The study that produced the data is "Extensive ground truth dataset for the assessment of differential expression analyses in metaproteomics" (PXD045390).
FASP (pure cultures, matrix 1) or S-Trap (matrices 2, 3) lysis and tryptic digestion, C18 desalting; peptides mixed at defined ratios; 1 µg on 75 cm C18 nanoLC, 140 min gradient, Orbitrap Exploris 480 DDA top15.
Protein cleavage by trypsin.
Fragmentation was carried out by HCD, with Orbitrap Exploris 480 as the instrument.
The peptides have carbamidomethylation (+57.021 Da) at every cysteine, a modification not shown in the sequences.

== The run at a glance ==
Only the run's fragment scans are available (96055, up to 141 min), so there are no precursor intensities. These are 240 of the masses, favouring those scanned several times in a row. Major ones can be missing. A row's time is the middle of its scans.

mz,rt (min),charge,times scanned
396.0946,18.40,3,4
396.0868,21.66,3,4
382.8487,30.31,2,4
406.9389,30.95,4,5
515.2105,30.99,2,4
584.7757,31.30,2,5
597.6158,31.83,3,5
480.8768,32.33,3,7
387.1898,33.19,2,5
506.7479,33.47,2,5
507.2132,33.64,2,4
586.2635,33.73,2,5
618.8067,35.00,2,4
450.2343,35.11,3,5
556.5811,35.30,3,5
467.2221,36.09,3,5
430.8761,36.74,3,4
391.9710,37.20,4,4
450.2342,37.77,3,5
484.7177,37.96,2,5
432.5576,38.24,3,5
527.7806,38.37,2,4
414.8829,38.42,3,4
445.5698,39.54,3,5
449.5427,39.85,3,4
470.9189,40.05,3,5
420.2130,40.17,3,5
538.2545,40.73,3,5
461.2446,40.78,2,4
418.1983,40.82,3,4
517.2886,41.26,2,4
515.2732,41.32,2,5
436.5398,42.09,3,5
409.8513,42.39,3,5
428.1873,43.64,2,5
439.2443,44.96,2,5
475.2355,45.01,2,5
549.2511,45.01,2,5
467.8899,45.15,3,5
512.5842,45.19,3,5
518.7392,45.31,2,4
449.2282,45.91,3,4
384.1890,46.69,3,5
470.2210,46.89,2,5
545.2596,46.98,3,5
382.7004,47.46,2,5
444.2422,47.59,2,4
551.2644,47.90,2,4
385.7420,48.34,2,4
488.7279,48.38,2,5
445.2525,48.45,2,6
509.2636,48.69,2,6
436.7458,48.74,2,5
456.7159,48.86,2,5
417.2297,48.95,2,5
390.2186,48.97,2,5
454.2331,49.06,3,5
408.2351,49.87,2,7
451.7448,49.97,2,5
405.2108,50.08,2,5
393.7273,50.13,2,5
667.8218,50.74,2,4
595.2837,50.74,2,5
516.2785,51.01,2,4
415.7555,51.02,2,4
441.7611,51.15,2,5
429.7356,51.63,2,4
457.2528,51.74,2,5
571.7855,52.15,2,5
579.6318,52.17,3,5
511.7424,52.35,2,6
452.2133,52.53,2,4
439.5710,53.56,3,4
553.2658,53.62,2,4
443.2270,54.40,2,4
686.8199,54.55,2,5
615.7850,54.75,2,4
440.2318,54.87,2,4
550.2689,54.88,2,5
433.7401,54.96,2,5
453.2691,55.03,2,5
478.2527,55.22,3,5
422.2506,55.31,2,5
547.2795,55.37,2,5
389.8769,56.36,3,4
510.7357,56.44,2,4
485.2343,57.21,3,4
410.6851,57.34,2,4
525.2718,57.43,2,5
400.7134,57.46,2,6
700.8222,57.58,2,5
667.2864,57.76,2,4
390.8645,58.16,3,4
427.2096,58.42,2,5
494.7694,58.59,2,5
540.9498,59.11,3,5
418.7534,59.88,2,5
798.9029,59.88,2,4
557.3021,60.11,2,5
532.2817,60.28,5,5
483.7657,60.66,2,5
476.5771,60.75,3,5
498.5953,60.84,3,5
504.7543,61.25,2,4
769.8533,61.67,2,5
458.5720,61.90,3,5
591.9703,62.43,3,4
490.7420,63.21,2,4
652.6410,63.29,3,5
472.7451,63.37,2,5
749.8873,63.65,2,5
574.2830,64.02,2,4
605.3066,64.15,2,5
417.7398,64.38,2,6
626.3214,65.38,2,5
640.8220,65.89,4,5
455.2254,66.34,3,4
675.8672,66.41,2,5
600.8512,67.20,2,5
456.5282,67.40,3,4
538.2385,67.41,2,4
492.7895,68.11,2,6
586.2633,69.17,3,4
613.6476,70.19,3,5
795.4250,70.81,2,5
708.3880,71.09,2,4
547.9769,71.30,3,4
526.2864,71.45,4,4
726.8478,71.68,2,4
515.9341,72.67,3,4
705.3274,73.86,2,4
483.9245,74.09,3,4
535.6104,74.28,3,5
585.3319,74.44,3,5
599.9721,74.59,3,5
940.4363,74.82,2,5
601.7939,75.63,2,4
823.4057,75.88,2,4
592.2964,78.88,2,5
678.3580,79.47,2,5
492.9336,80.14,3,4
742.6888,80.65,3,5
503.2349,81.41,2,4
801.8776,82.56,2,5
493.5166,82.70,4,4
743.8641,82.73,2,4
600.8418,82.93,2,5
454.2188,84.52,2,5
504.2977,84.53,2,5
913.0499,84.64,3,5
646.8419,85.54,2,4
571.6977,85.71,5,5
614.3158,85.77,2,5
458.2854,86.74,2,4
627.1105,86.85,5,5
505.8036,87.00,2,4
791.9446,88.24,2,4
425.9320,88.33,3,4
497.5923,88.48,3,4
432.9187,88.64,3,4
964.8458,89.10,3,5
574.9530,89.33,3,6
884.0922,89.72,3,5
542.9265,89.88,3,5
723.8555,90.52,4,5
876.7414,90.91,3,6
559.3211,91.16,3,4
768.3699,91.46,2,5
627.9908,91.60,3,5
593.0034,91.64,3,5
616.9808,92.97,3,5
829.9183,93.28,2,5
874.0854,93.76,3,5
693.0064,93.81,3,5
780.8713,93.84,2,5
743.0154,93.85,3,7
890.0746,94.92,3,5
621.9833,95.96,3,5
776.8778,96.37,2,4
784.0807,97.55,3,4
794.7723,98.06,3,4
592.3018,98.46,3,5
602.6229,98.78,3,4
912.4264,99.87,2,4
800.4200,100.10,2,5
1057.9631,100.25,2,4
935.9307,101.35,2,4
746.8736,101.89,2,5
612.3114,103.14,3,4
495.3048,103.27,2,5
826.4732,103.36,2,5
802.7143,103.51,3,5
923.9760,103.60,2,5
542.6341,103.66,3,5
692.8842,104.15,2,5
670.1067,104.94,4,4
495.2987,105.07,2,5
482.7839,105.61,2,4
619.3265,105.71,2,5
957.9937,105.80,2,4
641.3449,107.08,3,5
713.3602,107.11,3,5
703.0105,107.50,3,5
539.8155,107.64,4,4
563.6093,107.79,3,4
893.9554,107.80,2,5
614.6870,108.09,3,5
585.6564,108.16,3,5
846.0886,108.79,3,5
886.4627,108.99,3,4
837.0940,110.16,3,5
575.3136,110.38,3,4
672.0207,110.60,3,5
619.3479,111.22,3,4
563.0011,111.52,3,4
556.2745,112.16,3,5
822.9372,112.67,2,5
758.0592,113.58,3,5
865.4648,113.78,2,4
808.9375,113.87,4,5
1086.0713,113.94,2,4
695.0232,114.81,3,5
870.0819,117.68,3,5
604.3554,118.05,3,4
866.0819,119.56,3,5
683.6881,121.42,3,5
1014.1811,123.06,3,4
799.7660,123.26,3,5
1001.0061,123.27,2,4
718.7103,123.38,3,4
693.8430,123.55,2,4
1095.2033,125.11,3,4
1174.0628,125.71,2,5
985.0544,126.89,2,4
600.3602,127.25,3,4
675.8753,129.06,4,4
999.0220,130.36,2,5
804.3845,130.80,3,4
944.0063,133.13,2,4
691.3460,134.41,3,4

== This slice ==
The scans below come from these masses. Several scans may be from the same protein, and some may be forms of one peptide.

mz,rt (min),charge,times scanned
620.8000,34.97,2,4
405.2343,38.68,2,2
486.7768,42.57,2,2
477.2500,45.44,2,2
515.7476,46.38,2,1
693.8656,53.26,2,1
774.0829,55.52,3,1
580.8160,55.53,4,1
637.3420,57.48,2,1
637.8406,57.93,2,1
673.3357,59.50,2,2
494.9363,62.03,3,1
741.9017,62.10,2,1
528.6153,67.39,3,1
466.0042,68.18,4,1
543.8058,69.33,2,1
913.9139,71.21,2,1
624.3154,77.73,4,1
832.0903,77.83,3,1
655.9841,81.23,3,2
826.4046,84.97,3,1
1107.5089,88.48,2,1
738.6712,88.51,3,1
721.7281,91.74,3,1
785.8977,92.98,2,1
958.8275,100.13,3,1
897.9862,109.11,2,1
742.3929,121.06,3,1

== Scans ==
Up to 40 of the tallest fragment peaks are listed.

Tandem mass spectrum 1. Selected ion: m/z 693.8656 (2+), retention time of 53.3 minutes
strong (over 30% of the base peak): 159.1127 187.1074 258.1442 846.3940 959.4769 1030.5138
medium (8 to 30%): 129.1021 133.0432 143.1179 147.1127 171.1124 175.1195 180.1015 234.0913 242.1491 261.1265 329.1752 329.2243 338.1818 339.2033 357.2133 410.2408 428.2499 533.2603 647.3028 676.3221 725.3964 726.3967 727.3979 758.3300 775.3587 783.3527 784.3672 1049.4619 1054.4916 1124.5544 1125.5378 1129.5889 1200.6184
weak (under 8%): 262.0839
Peak annotations: 129.1021 (y1-H2O) | 143.1179 (internal VA-CO) | 147.1127 (y1) | 159.1127 (a2) | 171.1124 (internal VA) | 187.1074 (b2) | 242.1491 (internal AVA) | 258.1442 (b3) | 339.2033 (b4-H2O) | 357.2133 (b4) | 410.2408 (b5-H2O) | 428.2499 (b5) | 533.2603 (y4) | 647.3028 (y5) | 758.3300 (y6-NH3) | 775.3587 (y6) | 846.3940 (y7) | 959.4769 (y8) | 1030.5138 (y9) | 1129.5889 (y10) | 1200.6184 (y11)
Assignment: SVAVAIAQNEQEK
Estimated probability: 99%

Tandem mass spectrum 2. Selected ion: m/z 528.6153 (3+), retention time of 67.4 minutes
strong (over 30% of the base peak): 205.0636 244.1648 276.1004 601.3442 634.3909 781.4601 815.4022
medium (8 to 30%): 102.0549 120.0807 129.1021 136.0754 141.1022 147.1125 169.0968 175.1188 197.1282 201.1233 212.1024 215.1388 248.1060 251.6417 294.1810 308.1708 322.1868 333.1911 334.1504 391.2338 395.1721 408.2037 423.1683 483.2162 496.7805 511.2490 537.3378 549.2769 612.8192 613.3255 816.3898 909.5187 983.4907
Peak annotations: 129.1021 (y1-H2O) | 147.1125 (y1) | 251.6417 (b5^2) | 308.1708 (b3) | 333.1911 (y2) | 408.2037 (y7^2) | 601.3442 (b6) | 815.4022 (y7) | 983.4907 (y9)
Assignment: VHAPPVPAPAQADWK
Estimated probability: 90%

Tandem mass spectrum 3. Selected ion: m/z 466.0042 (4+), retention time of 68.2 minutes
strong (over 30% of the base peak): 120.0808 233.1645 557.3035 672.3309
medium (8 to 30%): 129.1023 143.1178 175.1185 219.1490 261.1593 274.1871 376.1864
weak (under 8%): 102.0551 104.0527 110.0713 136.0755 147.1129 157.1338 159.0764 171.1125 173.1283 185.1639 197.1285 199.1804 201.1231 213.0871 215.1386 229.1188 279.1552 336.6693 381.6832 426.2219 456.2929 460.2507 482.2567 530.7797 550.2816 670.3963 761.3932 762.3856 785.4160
Peak annotations: 102.0551 (E immonium) | 110.0713 (H immonium) | 120.0808 (F immonium) | 129.1023 (y1-H2O) | 147.1129 (y1) | 219.1490 (a2) | 482.2567 (y8^2) | 530.7797 (y9^2)
Assignment: FVNDVLLPHESVQHVK
Estimated probability: 60%
Probable second peptide in the scan: FIDPADVR [z=2] - 175.1185 (y1) | 261.1593 (b2) | 274.1871 (y2) | 376.1864 (b3) | 460.2507 (y4) | 557.3035 (y5) | 672.3309 (y6) | 785.4160 (y7)

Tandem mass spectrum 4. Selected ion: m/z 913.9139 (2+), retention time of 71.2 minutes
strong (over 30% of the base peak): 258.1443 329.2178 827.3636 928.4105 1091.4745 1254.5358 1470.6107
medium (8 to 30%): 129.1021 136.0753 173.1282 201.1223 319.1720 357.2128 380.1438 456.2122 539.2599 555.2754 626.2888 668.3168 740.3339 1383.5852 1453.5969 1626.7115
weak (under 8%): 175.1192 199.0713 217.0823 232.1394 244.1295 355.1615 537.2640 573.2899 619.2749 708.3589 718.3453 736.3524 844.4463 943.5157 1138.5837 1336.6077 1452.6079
Peak annotations: 136.0753 (Y immonium) | 173.1282 (a2) | 175.1192 (y1) | 199.0713 (internal SE-H2O) | 201.1223 (b2) | 217.0823 (internal SE) | 232.1394 (y2) | 244.1295 (internal GVS) | 258.1443 (b3) | 319.1720 (y3) | 329.2178 (a4) | 357.2128 (b4) | 380.1438 (internal SEY) | 539.2599 (y5) | 555.2754 (b6-H2O) | 573.2899 (b6) | 626.2888 (y6) | 708.3589 (a7) | 718.3453 (b7-H2O) | 736.3524 (b7) | 740.3339 (y7) | 827.3636 (y8) | 928.4105 (y9) | 1091.4745 (y10) | 1254.5358 (y11) | 1383.5852 (y12) | 1452.6079 (y13-H2O) | 1453.5969 (y13-NH3) | 1470.6107 (y13) | 1626.7115 (y15)
Assignment: SLGVSEYYTSNSGYSGR
Estimated probability: 99%

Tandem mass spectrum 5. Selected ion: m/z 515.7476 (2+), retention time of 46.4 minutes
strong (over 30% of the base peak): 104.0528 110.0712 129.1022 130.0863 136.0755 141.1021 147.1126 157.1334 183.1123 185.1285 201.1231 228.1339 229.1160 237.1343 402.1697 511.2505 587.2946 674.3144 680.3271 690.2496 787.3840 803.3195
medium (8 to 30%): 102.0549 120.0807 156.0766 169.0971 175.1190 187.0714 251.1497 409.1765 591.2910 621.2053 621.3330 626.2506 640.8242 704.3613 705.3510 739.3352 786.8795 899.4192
Peak annotations: 102.0549 (a1) | 129.1022 (y1-H2O) | 130.0863 (y1-NH3) | 136.0755 (Y immonium) | 147.1126 (y1) | 511.2505 (y4) | 674.3144 (y5) | 787.3840 (y6)
Assignment: ENIYSNYK
Estimated probability: 85%

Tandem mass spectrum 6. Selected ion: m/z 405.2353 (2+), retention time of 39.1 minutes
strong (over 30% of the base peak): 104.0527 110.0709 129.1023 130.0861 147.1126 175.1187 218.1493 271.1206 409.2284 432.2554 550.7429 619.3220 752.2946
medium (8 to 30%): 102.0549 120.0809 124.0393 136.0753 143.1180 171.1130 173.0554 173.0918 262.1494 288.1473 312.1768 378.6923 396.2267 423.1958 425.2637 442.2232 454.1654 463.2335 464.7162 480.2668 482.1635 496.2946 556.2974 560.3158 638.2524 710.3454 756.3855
Peak annotations: nothing assigned
Assignment: no reliable match

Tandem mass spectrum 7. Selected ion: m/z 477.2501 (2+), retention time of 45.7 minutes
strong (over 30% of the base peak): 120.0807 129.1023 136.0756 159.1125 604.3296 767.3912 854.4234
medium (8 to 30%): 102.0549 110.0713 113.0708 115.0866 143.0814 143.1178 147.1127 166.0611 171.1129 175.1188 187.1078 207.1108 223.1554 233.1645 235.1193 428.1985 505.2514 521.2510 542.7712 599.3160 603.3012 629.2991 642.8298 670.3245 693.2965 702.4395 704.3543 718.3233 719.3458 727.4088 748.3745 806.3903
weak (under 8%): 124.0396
Peak annotations: 102.0549 (E immonium) | 129.1023 (y1-H2O) | 136.0756 (Y immonium) | 147.1127 (y1) | 159.1125 (a2) | 187.1078 (b2) | 604.3296 (y6) | 767.3912 (y7) | 854.4234 (y8)
Assignment: VSYGEGTIK
Estimated probability: 99%

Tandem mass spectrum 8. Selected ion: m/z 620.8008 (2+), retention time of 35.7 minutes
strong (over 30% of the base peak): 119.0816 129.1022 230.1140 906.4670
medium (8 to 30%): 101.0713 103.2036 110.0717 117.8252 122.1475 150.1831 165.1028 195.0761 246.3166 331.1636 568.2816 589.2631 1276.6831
Peak annotations: nothing assigned
Assignment: unassigned

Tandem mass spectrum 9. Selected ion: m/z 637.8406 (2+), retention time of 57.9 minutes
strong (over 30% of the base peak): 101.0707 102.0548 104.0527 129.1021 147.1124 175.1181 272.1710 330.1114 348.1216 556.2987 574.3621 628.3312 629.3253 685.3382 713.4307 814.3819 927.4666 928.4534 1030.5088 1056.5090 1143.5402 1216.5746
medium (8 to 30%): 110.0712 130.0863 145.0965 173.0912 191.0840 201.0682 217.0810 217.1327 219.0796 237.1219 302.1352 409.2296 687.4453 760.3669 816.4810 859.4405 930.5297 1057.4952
Peak annotations: 101.0707 (a1) | 102.0548 (E immonium) | 129.1021 (y1-H2O) | 130.0863 (y1-NH3) | 147.1124 (y1) | 574.3621 (y6) | 628.3312 (prec-H2O^2) | 687.4453 (y7) | 816.4810 (y8) | 930.5297 (y9)
Assignment: QSQNELTAAALK picked at isotope +1
Estimated probability: 85%
Other possibilities: Q[Deamidated]SQNELTAAALK 5%
Either deamidation, or the instrument picked a heavier isotope.

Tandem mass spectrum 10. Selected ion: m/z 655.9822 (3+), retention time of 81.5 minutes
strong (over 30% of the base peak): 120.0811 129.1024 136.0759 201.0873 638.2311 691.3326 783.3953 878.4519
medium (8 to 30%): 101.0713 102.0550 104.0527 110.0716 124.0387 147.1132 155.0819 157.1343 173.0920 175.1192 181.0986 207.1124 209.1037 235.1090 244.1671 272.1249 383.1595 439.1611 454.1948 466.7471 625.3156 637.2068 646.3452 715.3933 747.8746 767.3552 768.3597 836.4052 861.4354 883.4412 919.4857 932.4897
Peak annotations: 102.0550 (a1) | 129.1024 (y1-H2O) | 136.0759 (Y immonium) | 147.1132 (y1) | 173.0920 (a2) | 201.0873 (b2) | 207.1124 (internal AY-CO) | 209.1037 (y4-NH3^2) | 235.1090 (internal AY) | 272.1249 (b3) | 383.1595 (b4-H2O) | 454.1948 (b5-H2O) | 691.3326 (y12^2) | 747.8746 (y13^2) | 783.3953 (y14^2) | 883.4412 (y16^2)
Assignment: EAAEAIAYLEAERDASEK
Estimated probability: 90%

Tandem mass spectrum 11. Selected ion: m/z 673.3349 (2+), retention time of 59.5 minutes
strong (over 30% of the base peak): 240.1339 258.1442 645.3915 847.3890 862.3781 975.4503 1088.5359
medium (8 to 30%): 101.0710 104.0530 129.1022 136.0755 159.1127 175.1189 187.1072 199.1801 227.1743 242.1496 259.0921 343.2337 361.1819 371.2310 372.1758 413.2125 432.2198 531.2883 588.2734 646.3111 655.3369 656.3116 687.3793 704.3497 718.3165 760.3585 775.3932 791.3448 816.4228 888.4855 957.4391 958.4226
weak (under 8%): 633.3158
Peak annotations: 101.0710 (Q immonium) | 175.1189 (y1) | 199.1801 (internal LL-CO) | 227.1743 (internal LL) | 240.1339 (b3-H2O) | 242.1496 (internal LQ) | 258.1442 (b3) | 343.2337 (a4) | 361.1819 (y3) | 371.2310 (b4) | 432.2198 (y4) | 531.2883 (y5) | 646.3111 (y6) | 760.3585 (y7) | 847.3890 (y8) | 957.4391 (y9-H2O) | 958.4226 (y9-NH3) | 975.4503 (y9) | 1088.5359 (y10)
Assignment: GSLLQSNDVAADR
Estimated probability: 90%

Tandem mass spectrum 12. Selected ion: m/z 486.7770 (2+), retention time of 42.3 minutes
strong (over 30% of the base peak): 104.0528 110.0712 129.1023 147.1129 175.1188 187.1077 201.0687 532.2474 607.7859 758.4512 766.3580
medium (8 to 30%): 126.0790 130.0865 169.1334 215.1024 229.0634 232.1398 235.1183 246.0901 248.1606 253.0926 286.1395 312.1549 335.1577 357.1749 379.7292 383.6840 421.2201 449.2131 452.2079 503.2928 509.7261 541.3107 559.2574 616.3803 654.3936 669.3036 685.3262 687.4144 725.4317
Peak annotations: 175.1188 (y1) | 187.1077 (a2) | 215.1024 (b2) | 286.1395 (b3) | 357.1749 (b4) | 379.7292 (y7^2) | 503.2928 (y4) | 616.3803 (y5) | 687.4144 (y6) | 758.4512 (y7)
Assignment: DVAAIAEKR
Estimated probability: 99%

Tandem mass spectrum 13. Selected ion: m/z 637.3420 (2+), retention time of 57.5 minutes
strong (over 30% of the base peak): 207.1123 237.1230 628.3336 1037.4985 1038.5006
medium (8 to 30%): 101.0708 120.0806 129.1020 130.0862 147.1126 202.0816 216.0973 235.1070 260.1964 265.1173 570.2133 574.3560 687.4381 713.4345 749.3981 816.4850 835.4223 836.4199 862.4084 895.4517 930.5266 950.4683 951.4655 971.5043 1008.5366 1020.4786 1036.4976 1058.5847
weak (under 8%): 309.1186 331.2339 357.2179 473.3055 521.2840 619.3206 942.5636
Peak annotations: 101.0708 (a1) | 129.1020 (y1-H2O) | 130.0862 (y1-NH3) | 147.1126 (y1) | 216.0973 (b2) | 260.1964 (y2) | 331.2339 (y3) | 473.3055 (y5) | 521.2840 (y10-NH3^2) | 570.2133 (b5-NH3) | 574.3560 (y6) | 628.3336 (prec-H2O^2) | 687.4381 (y7) | 816.4850 (y8) | 930.5266 (y9) | 1058.5847 (y10)
Assignment: QSQNELTAAALK
Estimated probability: 99%

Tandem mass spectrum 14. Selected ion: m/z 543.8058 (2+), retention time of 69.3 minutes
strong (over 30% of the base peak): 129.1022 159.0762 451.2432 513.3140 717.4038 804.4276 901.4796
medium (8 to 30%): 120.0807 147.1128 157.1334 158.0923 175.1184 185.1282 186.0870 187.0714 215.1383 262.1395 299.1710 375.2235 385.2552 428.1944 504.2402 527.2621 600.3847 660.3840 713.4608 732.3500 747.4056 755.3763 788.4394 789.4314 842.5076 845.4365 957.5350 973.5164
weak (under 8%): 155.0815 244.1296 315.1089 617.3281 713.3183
Peak annotations: 120.0807 (F immonium) | 157.1334 (a2) | 158.0923 (y1-NH3) | 175.1184 (y1) | 185.1282 (b2) | 299.1710 (b3) | 385.2552 (y3) | 513.3140 (y5) | 660.3840 (y6) | 717.4038 (y7) | 788.4394 (y8) | 973.5164 (y10)
Assignment: LANAGFGAPLR
Estimated probability: 99%
Probable second peptide in the scan: KDELGALLAR [z=2] - 244.1296 (b2) | 600.3847 (y6) | 713.4608 (y7) | 842.5076 (y8) | 957.5350 (y9)

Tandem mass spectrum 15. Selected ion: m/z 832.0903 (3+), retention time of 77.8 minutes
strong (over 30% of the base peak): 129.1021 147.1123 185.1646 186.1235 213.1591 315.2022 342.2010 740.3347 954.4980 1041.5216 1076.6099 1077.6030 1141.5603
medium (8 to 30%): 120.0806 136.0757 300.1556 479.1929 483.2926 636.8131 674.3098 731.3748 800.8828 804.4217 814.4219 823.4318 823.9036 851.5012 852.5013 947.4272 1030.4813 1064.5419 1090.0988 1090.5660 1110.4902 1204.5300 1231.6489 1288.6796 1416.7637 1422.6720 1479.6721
Peak annotations: 120.0806 (F immonium) | 129.1021 (y1-H2O) | 136.0757 (Y immonium) | 147.1123 (y1) | 185.1646 (a2) | 213.1591 (b2) | 300.1556 (internal VEA) | 342.2010 (b3) | 674.3098 (y5) | 1030.4813 (y8) | 1041.5216 (y18^2) | 1090.5660 (b11) | 1141.5603 (y20^2)
Assignment: LVEAPAHGSVEFVKENIYSNYK
Estimated probability: 90%
Probable second peptide in the scan: RGFSPSVIEGSLGKPQPVATPAPAK [z=3] - 315.2022 (y3) | 483.2926 (y5) | 851.5012 (y9) | 1076.6099 (y11)

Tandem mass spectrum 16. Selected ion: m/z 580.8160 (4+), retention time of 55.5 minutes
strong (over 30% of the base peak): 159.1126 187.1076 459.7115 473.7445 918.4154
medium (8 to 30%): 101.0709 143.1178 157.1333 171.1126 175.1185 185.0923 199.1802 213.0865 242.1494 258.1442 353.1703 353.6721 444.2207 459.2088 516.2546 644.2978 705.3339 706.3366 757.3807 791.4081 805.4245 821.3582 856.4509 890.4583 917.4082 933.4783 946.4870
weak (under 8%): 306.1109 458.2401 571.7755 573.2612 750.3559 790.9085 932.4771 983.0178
Peak annotations: 101.0709 (Q immonium) | 159.1126 (a2) | 175.1185 (y1) | 187.1076 (b2) | 258.1442 (b3) | 790.9085 (y14^2) | 791.4081 (y14^2+i) | 890.4583 (y16^2)
Assignment: SVAVAIAQNEQEKGQHATIVAR
Estimated probability: 60%

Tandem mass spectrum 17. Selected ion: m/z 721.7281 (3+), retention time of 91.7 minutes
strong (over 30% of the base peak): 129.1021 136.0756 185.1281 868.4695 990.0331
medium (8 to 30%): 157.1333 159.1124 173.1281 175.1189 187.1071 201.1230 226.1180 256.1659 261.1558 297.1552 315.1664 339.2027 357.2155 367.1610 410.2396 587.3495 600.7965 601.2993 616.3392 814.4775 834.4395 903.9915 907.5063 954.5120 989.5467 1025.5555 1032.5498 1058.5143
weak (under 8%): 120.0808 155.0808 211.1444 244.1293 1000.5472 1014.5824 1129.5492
Peak annotations: 136.0756 (Y immonium) | 159.1124 (a2) | 187.1071 (b2) | 244.1293 (y2-NH3) | 261.1558 (y2) | 297.1552 (internal TVN-H2O) | 315.1664 (internal TVN) | 357.2155 (y3-NH3) | 587.3495 (y5) | 814.4775 (y7) | 907.5063 (y17^2) | 1014.5824 (y9) | 1032.5498 (y19^2)
Assignment: VSYGEGTIKDVTVNINVIKN
Estimated probability: 90%

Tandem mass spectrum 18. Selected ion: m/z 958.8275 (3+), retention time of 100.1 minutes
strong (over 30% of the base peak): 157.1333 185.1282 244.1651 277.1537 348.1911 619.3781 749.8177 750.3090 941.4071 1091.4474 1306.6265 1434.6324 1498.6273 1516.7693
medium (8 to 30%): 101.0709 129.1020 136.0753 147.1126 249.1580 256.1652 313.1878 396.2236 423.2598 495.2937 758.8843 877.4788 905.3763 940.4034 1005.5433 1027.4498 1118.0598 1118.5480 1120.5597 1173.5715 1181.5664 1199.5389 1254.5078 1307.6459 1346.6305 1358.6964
Peak annotations: nothing assigned
Assignment: unassigned

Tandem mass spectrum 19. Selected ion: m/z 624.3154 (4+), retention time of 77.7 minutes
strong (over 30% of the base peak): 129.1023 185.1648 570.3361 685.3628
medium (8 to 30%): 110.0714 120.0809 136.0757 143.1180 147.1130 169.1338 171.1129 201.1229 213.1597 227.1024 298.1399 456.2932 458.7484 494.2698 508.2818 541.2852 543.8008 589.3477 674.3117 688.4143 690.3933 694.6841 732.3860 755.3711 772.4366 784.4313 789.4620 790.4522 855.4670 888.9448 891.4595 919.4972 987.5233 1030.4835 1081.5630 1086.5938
The same neutral mass as scan 15, in a different charge state and at about the same time. Shared peaks include scan 15's b2, y1, y5 and y8.
Peak annotations: 110.0714 (H immonium) | 120.0809 (F immonium) | 129.1023 (y1-H2O) | 136.0757 (Y immonium) | 147.1130 (y1) | 185.1648 (a2) | 213.1597 (b2) | 298.1399 (internal EAP) | 674.3117 (y5) | 694.6841 (y18^3) | 888.9448 (y15^2) | 1030.4835 (y8)
Assignment: LVEAPAHGSVEFVKENIYSNYK
Estimated probability: 90%
Probable second peptide in the scan: VPAAIHVTPEAVDGGPIAR [z=3] - 456.2932 (y4) | 570.3361 (y6) | 589.3477 (b6) | 685.3628 (y7) | 688.4143 (b7) | 784.4313 (y8) | 789.4620 (b8) | 855.4670 (y9) | 1081.5630 (y11) | 1086.5938 (b11)

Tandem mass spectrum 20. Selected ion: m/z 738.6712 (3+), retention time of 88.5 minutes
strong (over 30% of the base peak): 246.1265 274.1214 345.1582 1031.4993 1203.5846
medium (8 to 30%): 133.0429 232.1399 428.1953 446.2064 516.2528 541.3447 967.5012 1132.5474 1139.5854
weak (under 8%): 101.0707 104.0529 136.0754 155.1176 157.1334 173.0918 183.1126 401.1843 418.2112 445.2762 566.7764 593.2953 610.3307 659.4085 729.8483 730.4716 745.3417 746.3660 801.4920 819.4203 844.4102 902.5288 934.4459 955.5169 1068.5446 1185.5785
Peak annotations: 101.0707 (Q immonium) | 104.0529 (M immonium) | 133.0429 (C(cam) immonium) | 136.0754 (Y immonium) | 445.2762 (y4) | 541.3447 (y5-NH3) | 659.4085 (y6) | 801.4920 (y8) | 902.5288 (y9)
Assignment: MGQSYNLNEDCTAATIANIK
Estimated probability: 60%
Probable second peptide in the scan: CIATPDM[Oxidation]MPLVGR [z=2] - 232.1399 (y2) | 274.1214 (b2) | 345.1582 (b3) | 446.2064 (b4) | 819.4203 (y7) | 934.4459 (y8) | 1031.4993 (y9) | 1132.5474 (y10) | 1203.5846 (y11)

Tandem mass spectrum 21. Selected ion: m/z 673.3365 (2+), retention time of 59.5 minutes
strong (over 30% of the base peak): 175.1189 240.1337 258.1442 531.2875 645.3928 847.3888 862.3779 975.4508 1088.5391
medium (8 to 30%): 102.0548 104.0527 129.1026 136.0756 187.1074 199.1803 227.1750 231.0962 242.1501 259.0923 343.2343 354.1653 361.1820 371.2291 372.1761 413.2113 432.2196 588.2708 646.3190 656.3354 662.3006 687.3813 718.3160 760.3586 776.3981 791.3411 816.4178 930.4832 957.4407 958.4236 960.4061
The same precursor as scan 11 and at about the same time. The peaks in common include scan 11's y3, y4, y5, y6, y7, y8, y9 and y10.
Peak annotations: 175.1189 (y1) | 199.1803 (internal LL-CO) | 227.1750 (internal LL) | 240.1337 (b3-H2O) | 242.1501 (internal LQ) | 258.1442 (b3) | 343.2343 (a4) | 361.1820 (y3) | 371.2291 (b4) | 432.2196 (y4) | 531.2875 (y5) | 646.3190 (y6) | 760.3586 (y7) | 847.3888 (y8) | 957.4407 (y9-H2O) | 958.4236 (y9-NH3) | 975.4508 (y9) | 1088.5391 (y10)
Assignment: GSLLQSNDVAADR
Estimated probability: 99%
Probable second peptide in the scan: EELLAEEEGEAK [z=2] - 259.0923 (b2) | 372.1761 (b3) | 662.3006 (y6) | 791.3411 (y7) | 862.3779 (y8)

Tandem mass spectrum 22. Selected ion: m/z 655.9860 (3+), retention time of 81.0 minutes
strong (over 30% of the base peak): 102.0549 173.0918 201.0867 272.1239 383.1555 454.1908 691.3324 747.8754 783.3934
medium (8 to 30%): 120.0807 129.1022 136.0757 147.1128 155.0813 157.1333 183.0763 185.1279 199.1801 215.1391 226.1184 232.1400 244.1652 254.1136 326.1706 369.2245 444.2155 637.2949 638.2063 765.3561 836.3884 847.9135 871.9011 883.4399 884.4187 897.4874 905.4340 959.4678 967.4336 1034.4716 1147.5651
The same precursor as scan 10 and at about the same time. Recurring here: that scan's b2, b3, y1, y12^2, y13^2, y14^2 and y16^2.
Peak annotations: 102.0549 (a1) | 129.1022 (y1-H2O) | 136.0757 (Y immonium) | 147.1128 (y1) | 157.1333 (internal AI-CO) | 173.0918 (a2) | 183.0763 (b2-H2O) | 185.1279 (internal AI) | 201.0867 (b2) | 254.1136 (b3-H2O) | 272.1239 (b3) | 383.1555 (b4-H2O) | 444.2155 (y8-H2O^2) | 454.1908 (b5-H2O) | 691.3324 (y12^2) | 747.8754 (y13^2) | 783.3934 (y14^2) | 847.9135 (y15^2) | 883.4399 (y16^2) | 905.4340 (y8) | 1034.4716 (y9) | 1147.5651 (y10)
Assignment: EAAEAIAYLEAERDASEK
Estimated probability: 99%

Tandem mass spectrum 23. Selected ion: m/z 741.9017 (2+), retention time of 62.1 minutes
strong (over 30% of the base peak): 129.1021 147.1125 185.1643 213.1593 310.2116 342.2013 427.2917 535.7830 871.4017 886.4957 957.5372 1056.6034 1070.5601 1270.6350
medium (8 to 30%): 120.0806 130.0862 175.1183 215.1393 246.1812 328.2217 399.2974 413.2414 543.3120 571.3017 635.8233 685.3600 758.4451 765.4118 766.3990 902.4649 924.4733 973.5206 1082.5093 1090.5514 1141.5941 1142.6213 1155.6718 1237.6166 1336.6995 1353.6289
Against scan 15, this peptide measures about 1011.46 Da lighter. Shared peaks include that scan's b2, b3, b11 and y1. Shifted by that mass, divided by the ion's charge: that scan's y18^2 to 535.7830 (y10^2 here), y20^2 to 635.8233 (y12^2 here).
Peak annotations: 120.0806 (F immonium) | 129.1021 (y1-H2O) | 130.0862 (y1-NH3) | 147.1125 (y1) | 185.1643 (a2) | 213.1593 (b2) | 246.1812 (y2) | 342.2013 (b3) | 413.2414 (b4) | 535.7830 (y10^2) | 571.3017 (y11^2) | 635.8233 (y12^2) | 685.3600 (y13^2) | 765.4118 (y7) | 902.4649 (y8) | 1070.5601 (y10) | 1090.5514 (b11) | 1141.5941 (y11) | 1237.6166 (b12) | 1270.6350 (y12)
Assignment: LVEAPAHGSVEFVK
Estimated probability: 99%
Probable second peptide in the scan: ITIVVAGASKPAVEK [z=2] - 215.1393 (b2) | 328.2217 (b3) | 427.2917 (b4) | 543.3120 (y5) | 886.4957 (y9) | 957.5372 (y10) | 1056.6034 (y11) | 1155.6718 (y12)

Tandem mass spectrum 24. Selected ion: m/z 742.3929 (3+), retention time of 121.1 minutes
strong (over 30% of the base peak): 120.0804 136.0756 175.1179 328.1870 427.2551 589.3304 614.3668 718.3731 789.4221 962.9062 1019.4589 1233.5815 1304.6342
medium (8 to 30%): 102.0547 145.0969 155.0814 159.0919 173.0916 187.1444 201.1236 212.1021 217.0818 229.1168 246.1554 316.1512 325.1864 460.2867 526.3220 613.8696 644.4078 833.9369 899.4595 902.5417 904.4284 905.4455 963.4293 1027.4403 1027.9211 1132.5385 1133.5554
Peak annotations: 102.0547 (E immonium) | 145.0969 (internal AT-CO) | 155.0814 (internal GP) | 173.0916 (internal AT) | 175.1179 (y1) | 201.1236 (a2) | 212.1021 (internal GPG) | 229.1168 (b2) | 246.1554 (y2) | 325.1864 (internal VAGP) | 328.1870 (b3) | 427.2551 (b4) | 460.2867 (y4) | 526.3220 (b5) | 589.3304 (y5) | 718.3731 (y6) | 789.4221 (y7) | 904.4284 (y8) | 1019.4589 (y9) | 1132.5385 (y10) | 1233.5815 (y11) | 1304.6342 (y12)
Assignment: LDVVVAGPGLATLDDAEETLAR
Estimated probability: 99%

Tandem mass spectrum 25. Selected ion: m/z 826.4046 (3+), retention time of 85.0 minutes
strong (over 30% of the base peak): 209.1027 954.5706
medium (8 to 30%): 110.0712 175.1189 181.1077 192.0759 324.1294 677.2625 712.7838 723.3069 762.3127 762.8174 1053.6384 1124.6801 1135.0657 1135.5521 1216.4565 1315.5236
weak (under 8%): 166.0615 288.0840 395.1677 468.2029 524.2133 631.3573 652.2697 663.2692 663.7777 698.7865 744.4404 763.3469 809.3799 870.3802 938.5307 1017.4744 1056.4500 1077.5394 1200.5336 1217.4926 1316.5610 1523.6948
Peak annotations: 110.0712 (H immonium) | 175.1189 (y1) | 181.1077 (a2) | 209.1027 (b2) | 324.1294 (b3) | 395.1677 (b4) | 468.2029 (internal CHAV) | 524.2133 (b5) | 631.3573 (y5) | 652.2697 (b6) | 677.2625 (b12^2) | 712.7838 (b13^2) | 723.3069 (b7) | 744.4404 (y6) | 762.3127 (b14^2) | 762.8174 (b14^2+i) | 870.3802 (b8) | 954.5706 (y8) | 1053.6384 (y9) | 1056.4500 (b10) | 1077.5394 (y19^2) | 1124.6801 (y10) | 1135.0657 (y20^2) | 1216.4565 (b11)
Assignment: AHDAEQAFADCHAVPLLSQQIR
Estimated probability: 99%

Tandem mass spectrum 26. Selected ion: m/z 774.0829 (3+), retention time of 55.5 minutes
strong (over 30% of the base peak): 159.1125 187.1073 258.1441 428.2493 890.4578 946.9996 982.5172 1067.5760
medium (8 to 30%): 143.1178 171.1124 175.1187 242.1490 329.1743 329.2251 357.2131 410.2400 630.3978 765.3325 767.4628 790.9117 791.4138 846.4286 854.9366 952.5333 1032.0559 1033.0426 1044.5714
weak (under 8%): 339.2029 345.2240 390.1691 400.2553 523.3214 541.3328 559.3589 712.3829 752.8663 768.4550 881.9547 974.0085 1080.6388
Relative to scan 1, the neutral mass is about 933.51 Da heavier. The peaks in common include scan 1's b2, b3, b4 and b5. Moved by the same mass: that scan's y1 to 1080.6388 (y10 here).
Peak annotations: 143.1178 (internal VA-CO) | 159.1125 (a2) | 171.1124 (internal VA) | 175.1187 (y1) | 187.1073 (b2) | 242.1490 (internal AVA) | 258.1441 (b3) | 339.2029 (b4-H2O) | 345.2240 (y3) | 357.2131 (b4) | 400.2553 (a5) | 410.2400 (b5-H2O) | 428.2493 (b5) | 523.3214 (b6-H2O) | 541.3328 (b6) | 559.3589 (y5) | 630.3978 (y6) | 790.9117 (y14^2) | 791.4138 (y14^2+i) | 846.4286 (y15-NH3^2) | 854.9366 (y15^2) | 881.9547 (y16-NH3^2) | 890.4578 (y16^2) | 946.9996 (y17^2) | 952.5333 (y9) | 974.0085 (y18-NH3^2) | 982.5172 (y18^2) | 1032.0559 (y19^2) | 1067.5760 (y20^2) | 1080.6388 (y10)
Assignment: SVAVAIAQNEQEKGQHATIVAR
Estimated probability: 99%

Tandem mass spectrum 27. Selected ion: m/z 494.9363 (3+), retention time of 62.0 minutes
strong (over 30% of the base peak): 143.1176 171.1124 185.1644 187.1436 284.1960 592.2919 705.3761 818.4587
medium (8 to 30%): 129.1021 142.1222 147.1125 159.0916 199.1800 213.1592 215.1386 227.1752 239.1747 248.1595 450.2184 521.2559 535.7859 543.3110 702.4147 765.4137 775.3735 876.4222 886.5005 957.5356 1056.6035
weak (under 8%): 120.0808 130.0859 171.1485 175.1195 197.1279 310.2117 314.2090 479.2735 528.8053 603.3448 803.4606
Same neutral mass as scan 23, at another charge and at about the same time. Recurring here: that scan's b2, y1, y7 and y10^2.
Peak annotations: 120.0808 (F immonium) | 129.1021 (y1-H2O) | 130.0859 (y1-NH3) | 147.1125 (y1) | 185.1644 (a2) | 197.1279 (y3^2) | 213.1592 (b2) | 314.2090 (a3) | 535.7859 (y10^2) | 603.3448 (y5-H2O) | 765.4137 (y7)
Assignment: LVEAPAHGSVEFVK
Estimated probability: 90%
Probable second peptide in the scan: GILIAASDTK [z=2] - 171.1124 (b2) | 248.1595 (y2) | 284.1960 (b3) | 450.2184 (y4) | 521.2559 (y5) | 592.2919 (y6) | 705.3761 (y7) | 818.4587 (y8)

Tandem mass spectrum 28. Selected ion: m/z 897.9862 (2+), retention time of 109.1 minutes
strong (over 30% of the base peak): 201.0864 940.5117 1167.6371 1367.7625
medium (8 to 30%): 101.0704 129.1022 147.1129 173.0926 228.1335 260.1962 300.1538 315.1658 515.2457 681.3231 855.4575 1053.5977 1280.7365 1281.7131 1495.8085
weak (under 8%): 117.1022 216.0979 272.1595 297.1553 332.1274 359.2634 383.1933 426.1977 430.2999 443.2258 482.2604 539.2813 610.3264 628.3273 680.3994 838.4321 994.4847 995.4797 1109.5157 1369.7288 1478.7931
Peak annotations: 101.0704 (Q immonium) | 129.1022 (y1-H2O) | 147.1129 (y1) | 173.0926 (a2) | 201.0864 (b2) | 216.0979 (internal QS) | 228.1335 (internal VQ) | 260.1962 (y2) | 272.1595 (a3) | 297.1553 (internal VQS-H2O) | 300.1538 (b3) | 315.1658 (internal VQS) | 359.2634 (y3) | 430.2999 (y4) | 443.2258 (internal QSLN) | 515.2457 (b5) | 610.3264 (b6-H2O) | 628.3273 (b6) | 680.3994 (y6) | 681.3231 (internal PYSYAV) | 838.4321 (b8-NH3) | 855.4575 (b8) | 940.5117 (y8) | 1053.5977 (y9) | 1167.6371 (y10) | 1280.7365 (y11) | 1367.7625 (y12) | 1478.7931 (y13-NH3) | 1495.8085 (y13)
Assignment: AEVQSLNLPYSYAVLK
Estimated probability: 99%

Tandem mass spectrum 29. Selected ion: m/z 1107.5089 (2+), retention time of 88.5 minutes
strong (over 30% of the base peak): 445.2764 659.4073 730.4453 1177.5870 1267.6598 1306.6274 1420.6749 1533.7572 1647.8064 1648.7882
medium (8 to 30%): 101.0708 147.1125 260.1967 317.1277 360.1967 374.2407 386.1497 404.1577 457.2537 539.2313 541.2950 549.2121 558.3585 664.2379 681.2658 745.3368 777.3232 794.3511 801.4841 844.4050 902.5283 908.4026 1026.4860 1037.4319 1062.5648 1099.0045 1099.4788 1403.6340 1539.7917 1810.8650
Peak annotations: 101.0708 (Q immonium) | 147.1125 (y1) | 260.1967 (y2) | 317.1277 (b3) | 374.2407 (y3) | 386.1497 (b4-H2O) | 404.1577 (b4) | 445.2764 (y4) | 549.2121 (b5-H2O) | 558.3585 (y5) | 659.4073 (y6) | 664.2379 (b6-NH3) | 681.2658 (b6) | 730.4453 (y7) | 777.3232 (b7-NH3) | 794.3511 (b7) | 801.4841 (y8) | 902.5283 (y9) | 908.4026 (b8) | 1037.4319 (b9) | 1062.5648 (y10) | 1099.0045 (prec-NH3^2) | 1177.5870 (y11) | 1306.6274 (y12) | 1403.6340 (y13-NH3) | 1420.6749 (y13) | 1533.7572 (y14) | 1647.8064 (y15) | 1810.8650 (y16)
Assignment: MGQSYNLNEDCTAATIANIK
Estimated probability: 99%

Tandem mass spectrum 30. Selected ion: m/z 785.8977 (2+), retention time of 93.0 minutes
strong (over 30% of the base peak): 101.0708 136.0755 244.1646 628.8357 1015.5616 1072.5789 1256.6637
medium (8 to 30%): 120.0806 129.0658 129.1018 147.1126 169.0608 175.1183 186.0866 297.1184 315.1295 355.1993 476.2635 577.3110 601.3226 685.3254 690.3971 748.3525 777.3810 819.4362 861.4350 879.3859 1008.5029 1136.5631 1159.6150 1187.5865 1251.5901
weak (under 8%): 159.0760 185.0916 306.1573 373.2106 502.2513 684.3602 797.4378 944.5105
Peak annotations: 101.0708 (Q immonium) | 159.0760 (a2) | 169.0608 (b2-H2O) | 175.1183 (y1) | 185.0916 (internal PS) | 186.0866 (internal GQ) | 297.1184 (b3-H2O) | 306.1573 (y2) | 315.1295 (b3) | 476.2635 (y4) | 577.3110 (y5) | 628.8357 (y12^2) | 690.3971 (y6) | 777.3810 (prec-NH3^2) | 819.4362 (y7) | 1015.5616 (y9) | 1072.5789 (y10) | 1159.6150 (y11) | 1256.6637 (y12)
Assignment: EGQPSGPVEITGLMR
Estimated probability: 99%
Probable second peptide in the scan: ASYDQFLM[Oxidation]VEEPK [z=2] - 147.1126 (y1) | 244.1646 (y2) | 502.2513 (y4) | 748.3525 (y6) | 861.4350 (y7) | 1008.5029 (y8) | 1136.5631 (y9) | 1251.5901 (y10)

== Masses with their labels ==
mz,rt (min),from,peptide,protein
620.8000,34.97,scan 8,unassigned,-
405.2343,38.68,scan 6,unassigned,-
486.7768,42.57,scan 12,DVAAIAEKR,SURF1-like protein (Q1M6Z9)
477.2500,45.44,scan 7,VSYGEGTIK,Lipoprotein (Q1MK24)
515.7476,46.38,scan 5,ENIYSNYK,Lipoprotein (Q1MK24)
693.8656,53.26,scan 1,SVAVAIAQNEQEK,PspA family regulator (Q1MKA3)
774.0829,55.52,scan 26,SVAVAIAQNEQEKGQHATIVAR,PspA family regulator (Q1MKA3)
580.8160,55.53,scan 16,SVAVAIAQNEQEKGQHATIVAR (uncertain),"PspA family regulator (Q1MKA3), if the peptide is right"
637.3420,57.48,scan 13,QSQNELTAAALK,PspA family regulator (Q1MKA3)
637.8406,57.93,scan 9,QSQNELTAAALK picked at isotope +1,PspA family regulator (Q1MKA3)
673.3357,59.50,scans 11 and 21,GSLLQSNDVAADR,SURF1-like protein (Q1M6Z9)
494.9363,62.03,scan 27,LVEAPAHGSVEFVK,Lipoprotein (Q1MK24)
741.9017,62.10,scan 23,LVEAPAHGSVEFVK,Lipoprotein (Q1MK24)
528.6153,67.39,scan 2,VHAPPVPAPAQADWK,SURF1-like protein (Q1M6Z9)
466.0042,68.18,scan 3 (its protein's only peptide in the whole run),FVNDVLLPHESVQHVK (uncertain),"AsnC family transcriptional regulator (Q1MI54), if the peptide is right (rests on one peptide)"
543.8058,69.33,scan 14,LANAGFGAPLR,PspA family regulator (Q1MKA3)
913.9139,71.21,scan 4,SLGVSEYYTSNSGYSGR,Lipoprotein (Q1MK24)
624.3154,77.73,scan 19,LVEAPAHGSVEFVKENIYSNYK,Lipoprotein (Q1MK24)
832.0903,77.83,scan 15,LVEAPAHGSVEFVKENIYSNYK,Lipoprotein (Q1MK24)
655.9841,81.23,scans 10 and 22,EAAEAIAYLEAERDASEK,PspA family regulator (Q1MKA3)
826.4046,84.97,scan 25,AHDAEQAFADCHAVPLLSQQIR,PspA family regulator (Q1MKA3)
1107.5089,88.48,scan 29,MGQSYNLNEDCTAATIANIK,Lipoprotein (Q1MK24)
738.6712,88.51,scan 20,MGQSYNLNEDCTAATIANIK (uncertain),"Lipoprotein (Q1MK24), if the peptide is right"
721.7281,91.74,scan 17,VSYGEGTIKDVTVNINVIKN,Lipoprotein (Q1MK24)
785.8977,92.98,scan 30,EGQPSGPVEITGLMR,SURF1-like protein (Q1M6Z9)
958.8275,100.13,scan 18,unassigned,-
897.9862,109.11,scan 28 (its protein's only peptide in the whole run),AEVQSLNLPYSYAVLK,Histidine utilization repressor (Q1M6H8) (rests on one peptide)
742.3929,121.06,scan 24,LDVVVAGPGLATLDDAEETLAR,PspA family regulator (Q1MKA3)

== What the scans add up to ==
- Scans 1, 9, 10, 13, 14, 22, 24, 25 and 26: 7 peptides of PspA family regulator (RL1106, Q1MKA3, Rhizobium johnstonii). These scans cover residues 13-34, 46-67, 89-106, 148-169, 174-185 and 200-210 of its 228 residues. Scan 16 may belong here too.
- Scans 2, 11, 12, 21 and 30: 4 peptides of SURF1-like protein (pRL110038, Q1M6Z9, Rhizobium johnstonii). These scans cover residues 67-81, 150-164, 170-182 and 187-195 of its 263 residues.
- Scans 4, 5, 7, 15, 17, 19, 23, 27 and 29: 7 peptides of Lipoprotein (RL1189, Q1MK24, Rhizobium johnstonii). These scans cover residues 44-85, 97-113 and 120-139 of its 139 residues. Scan 20 may belong here too.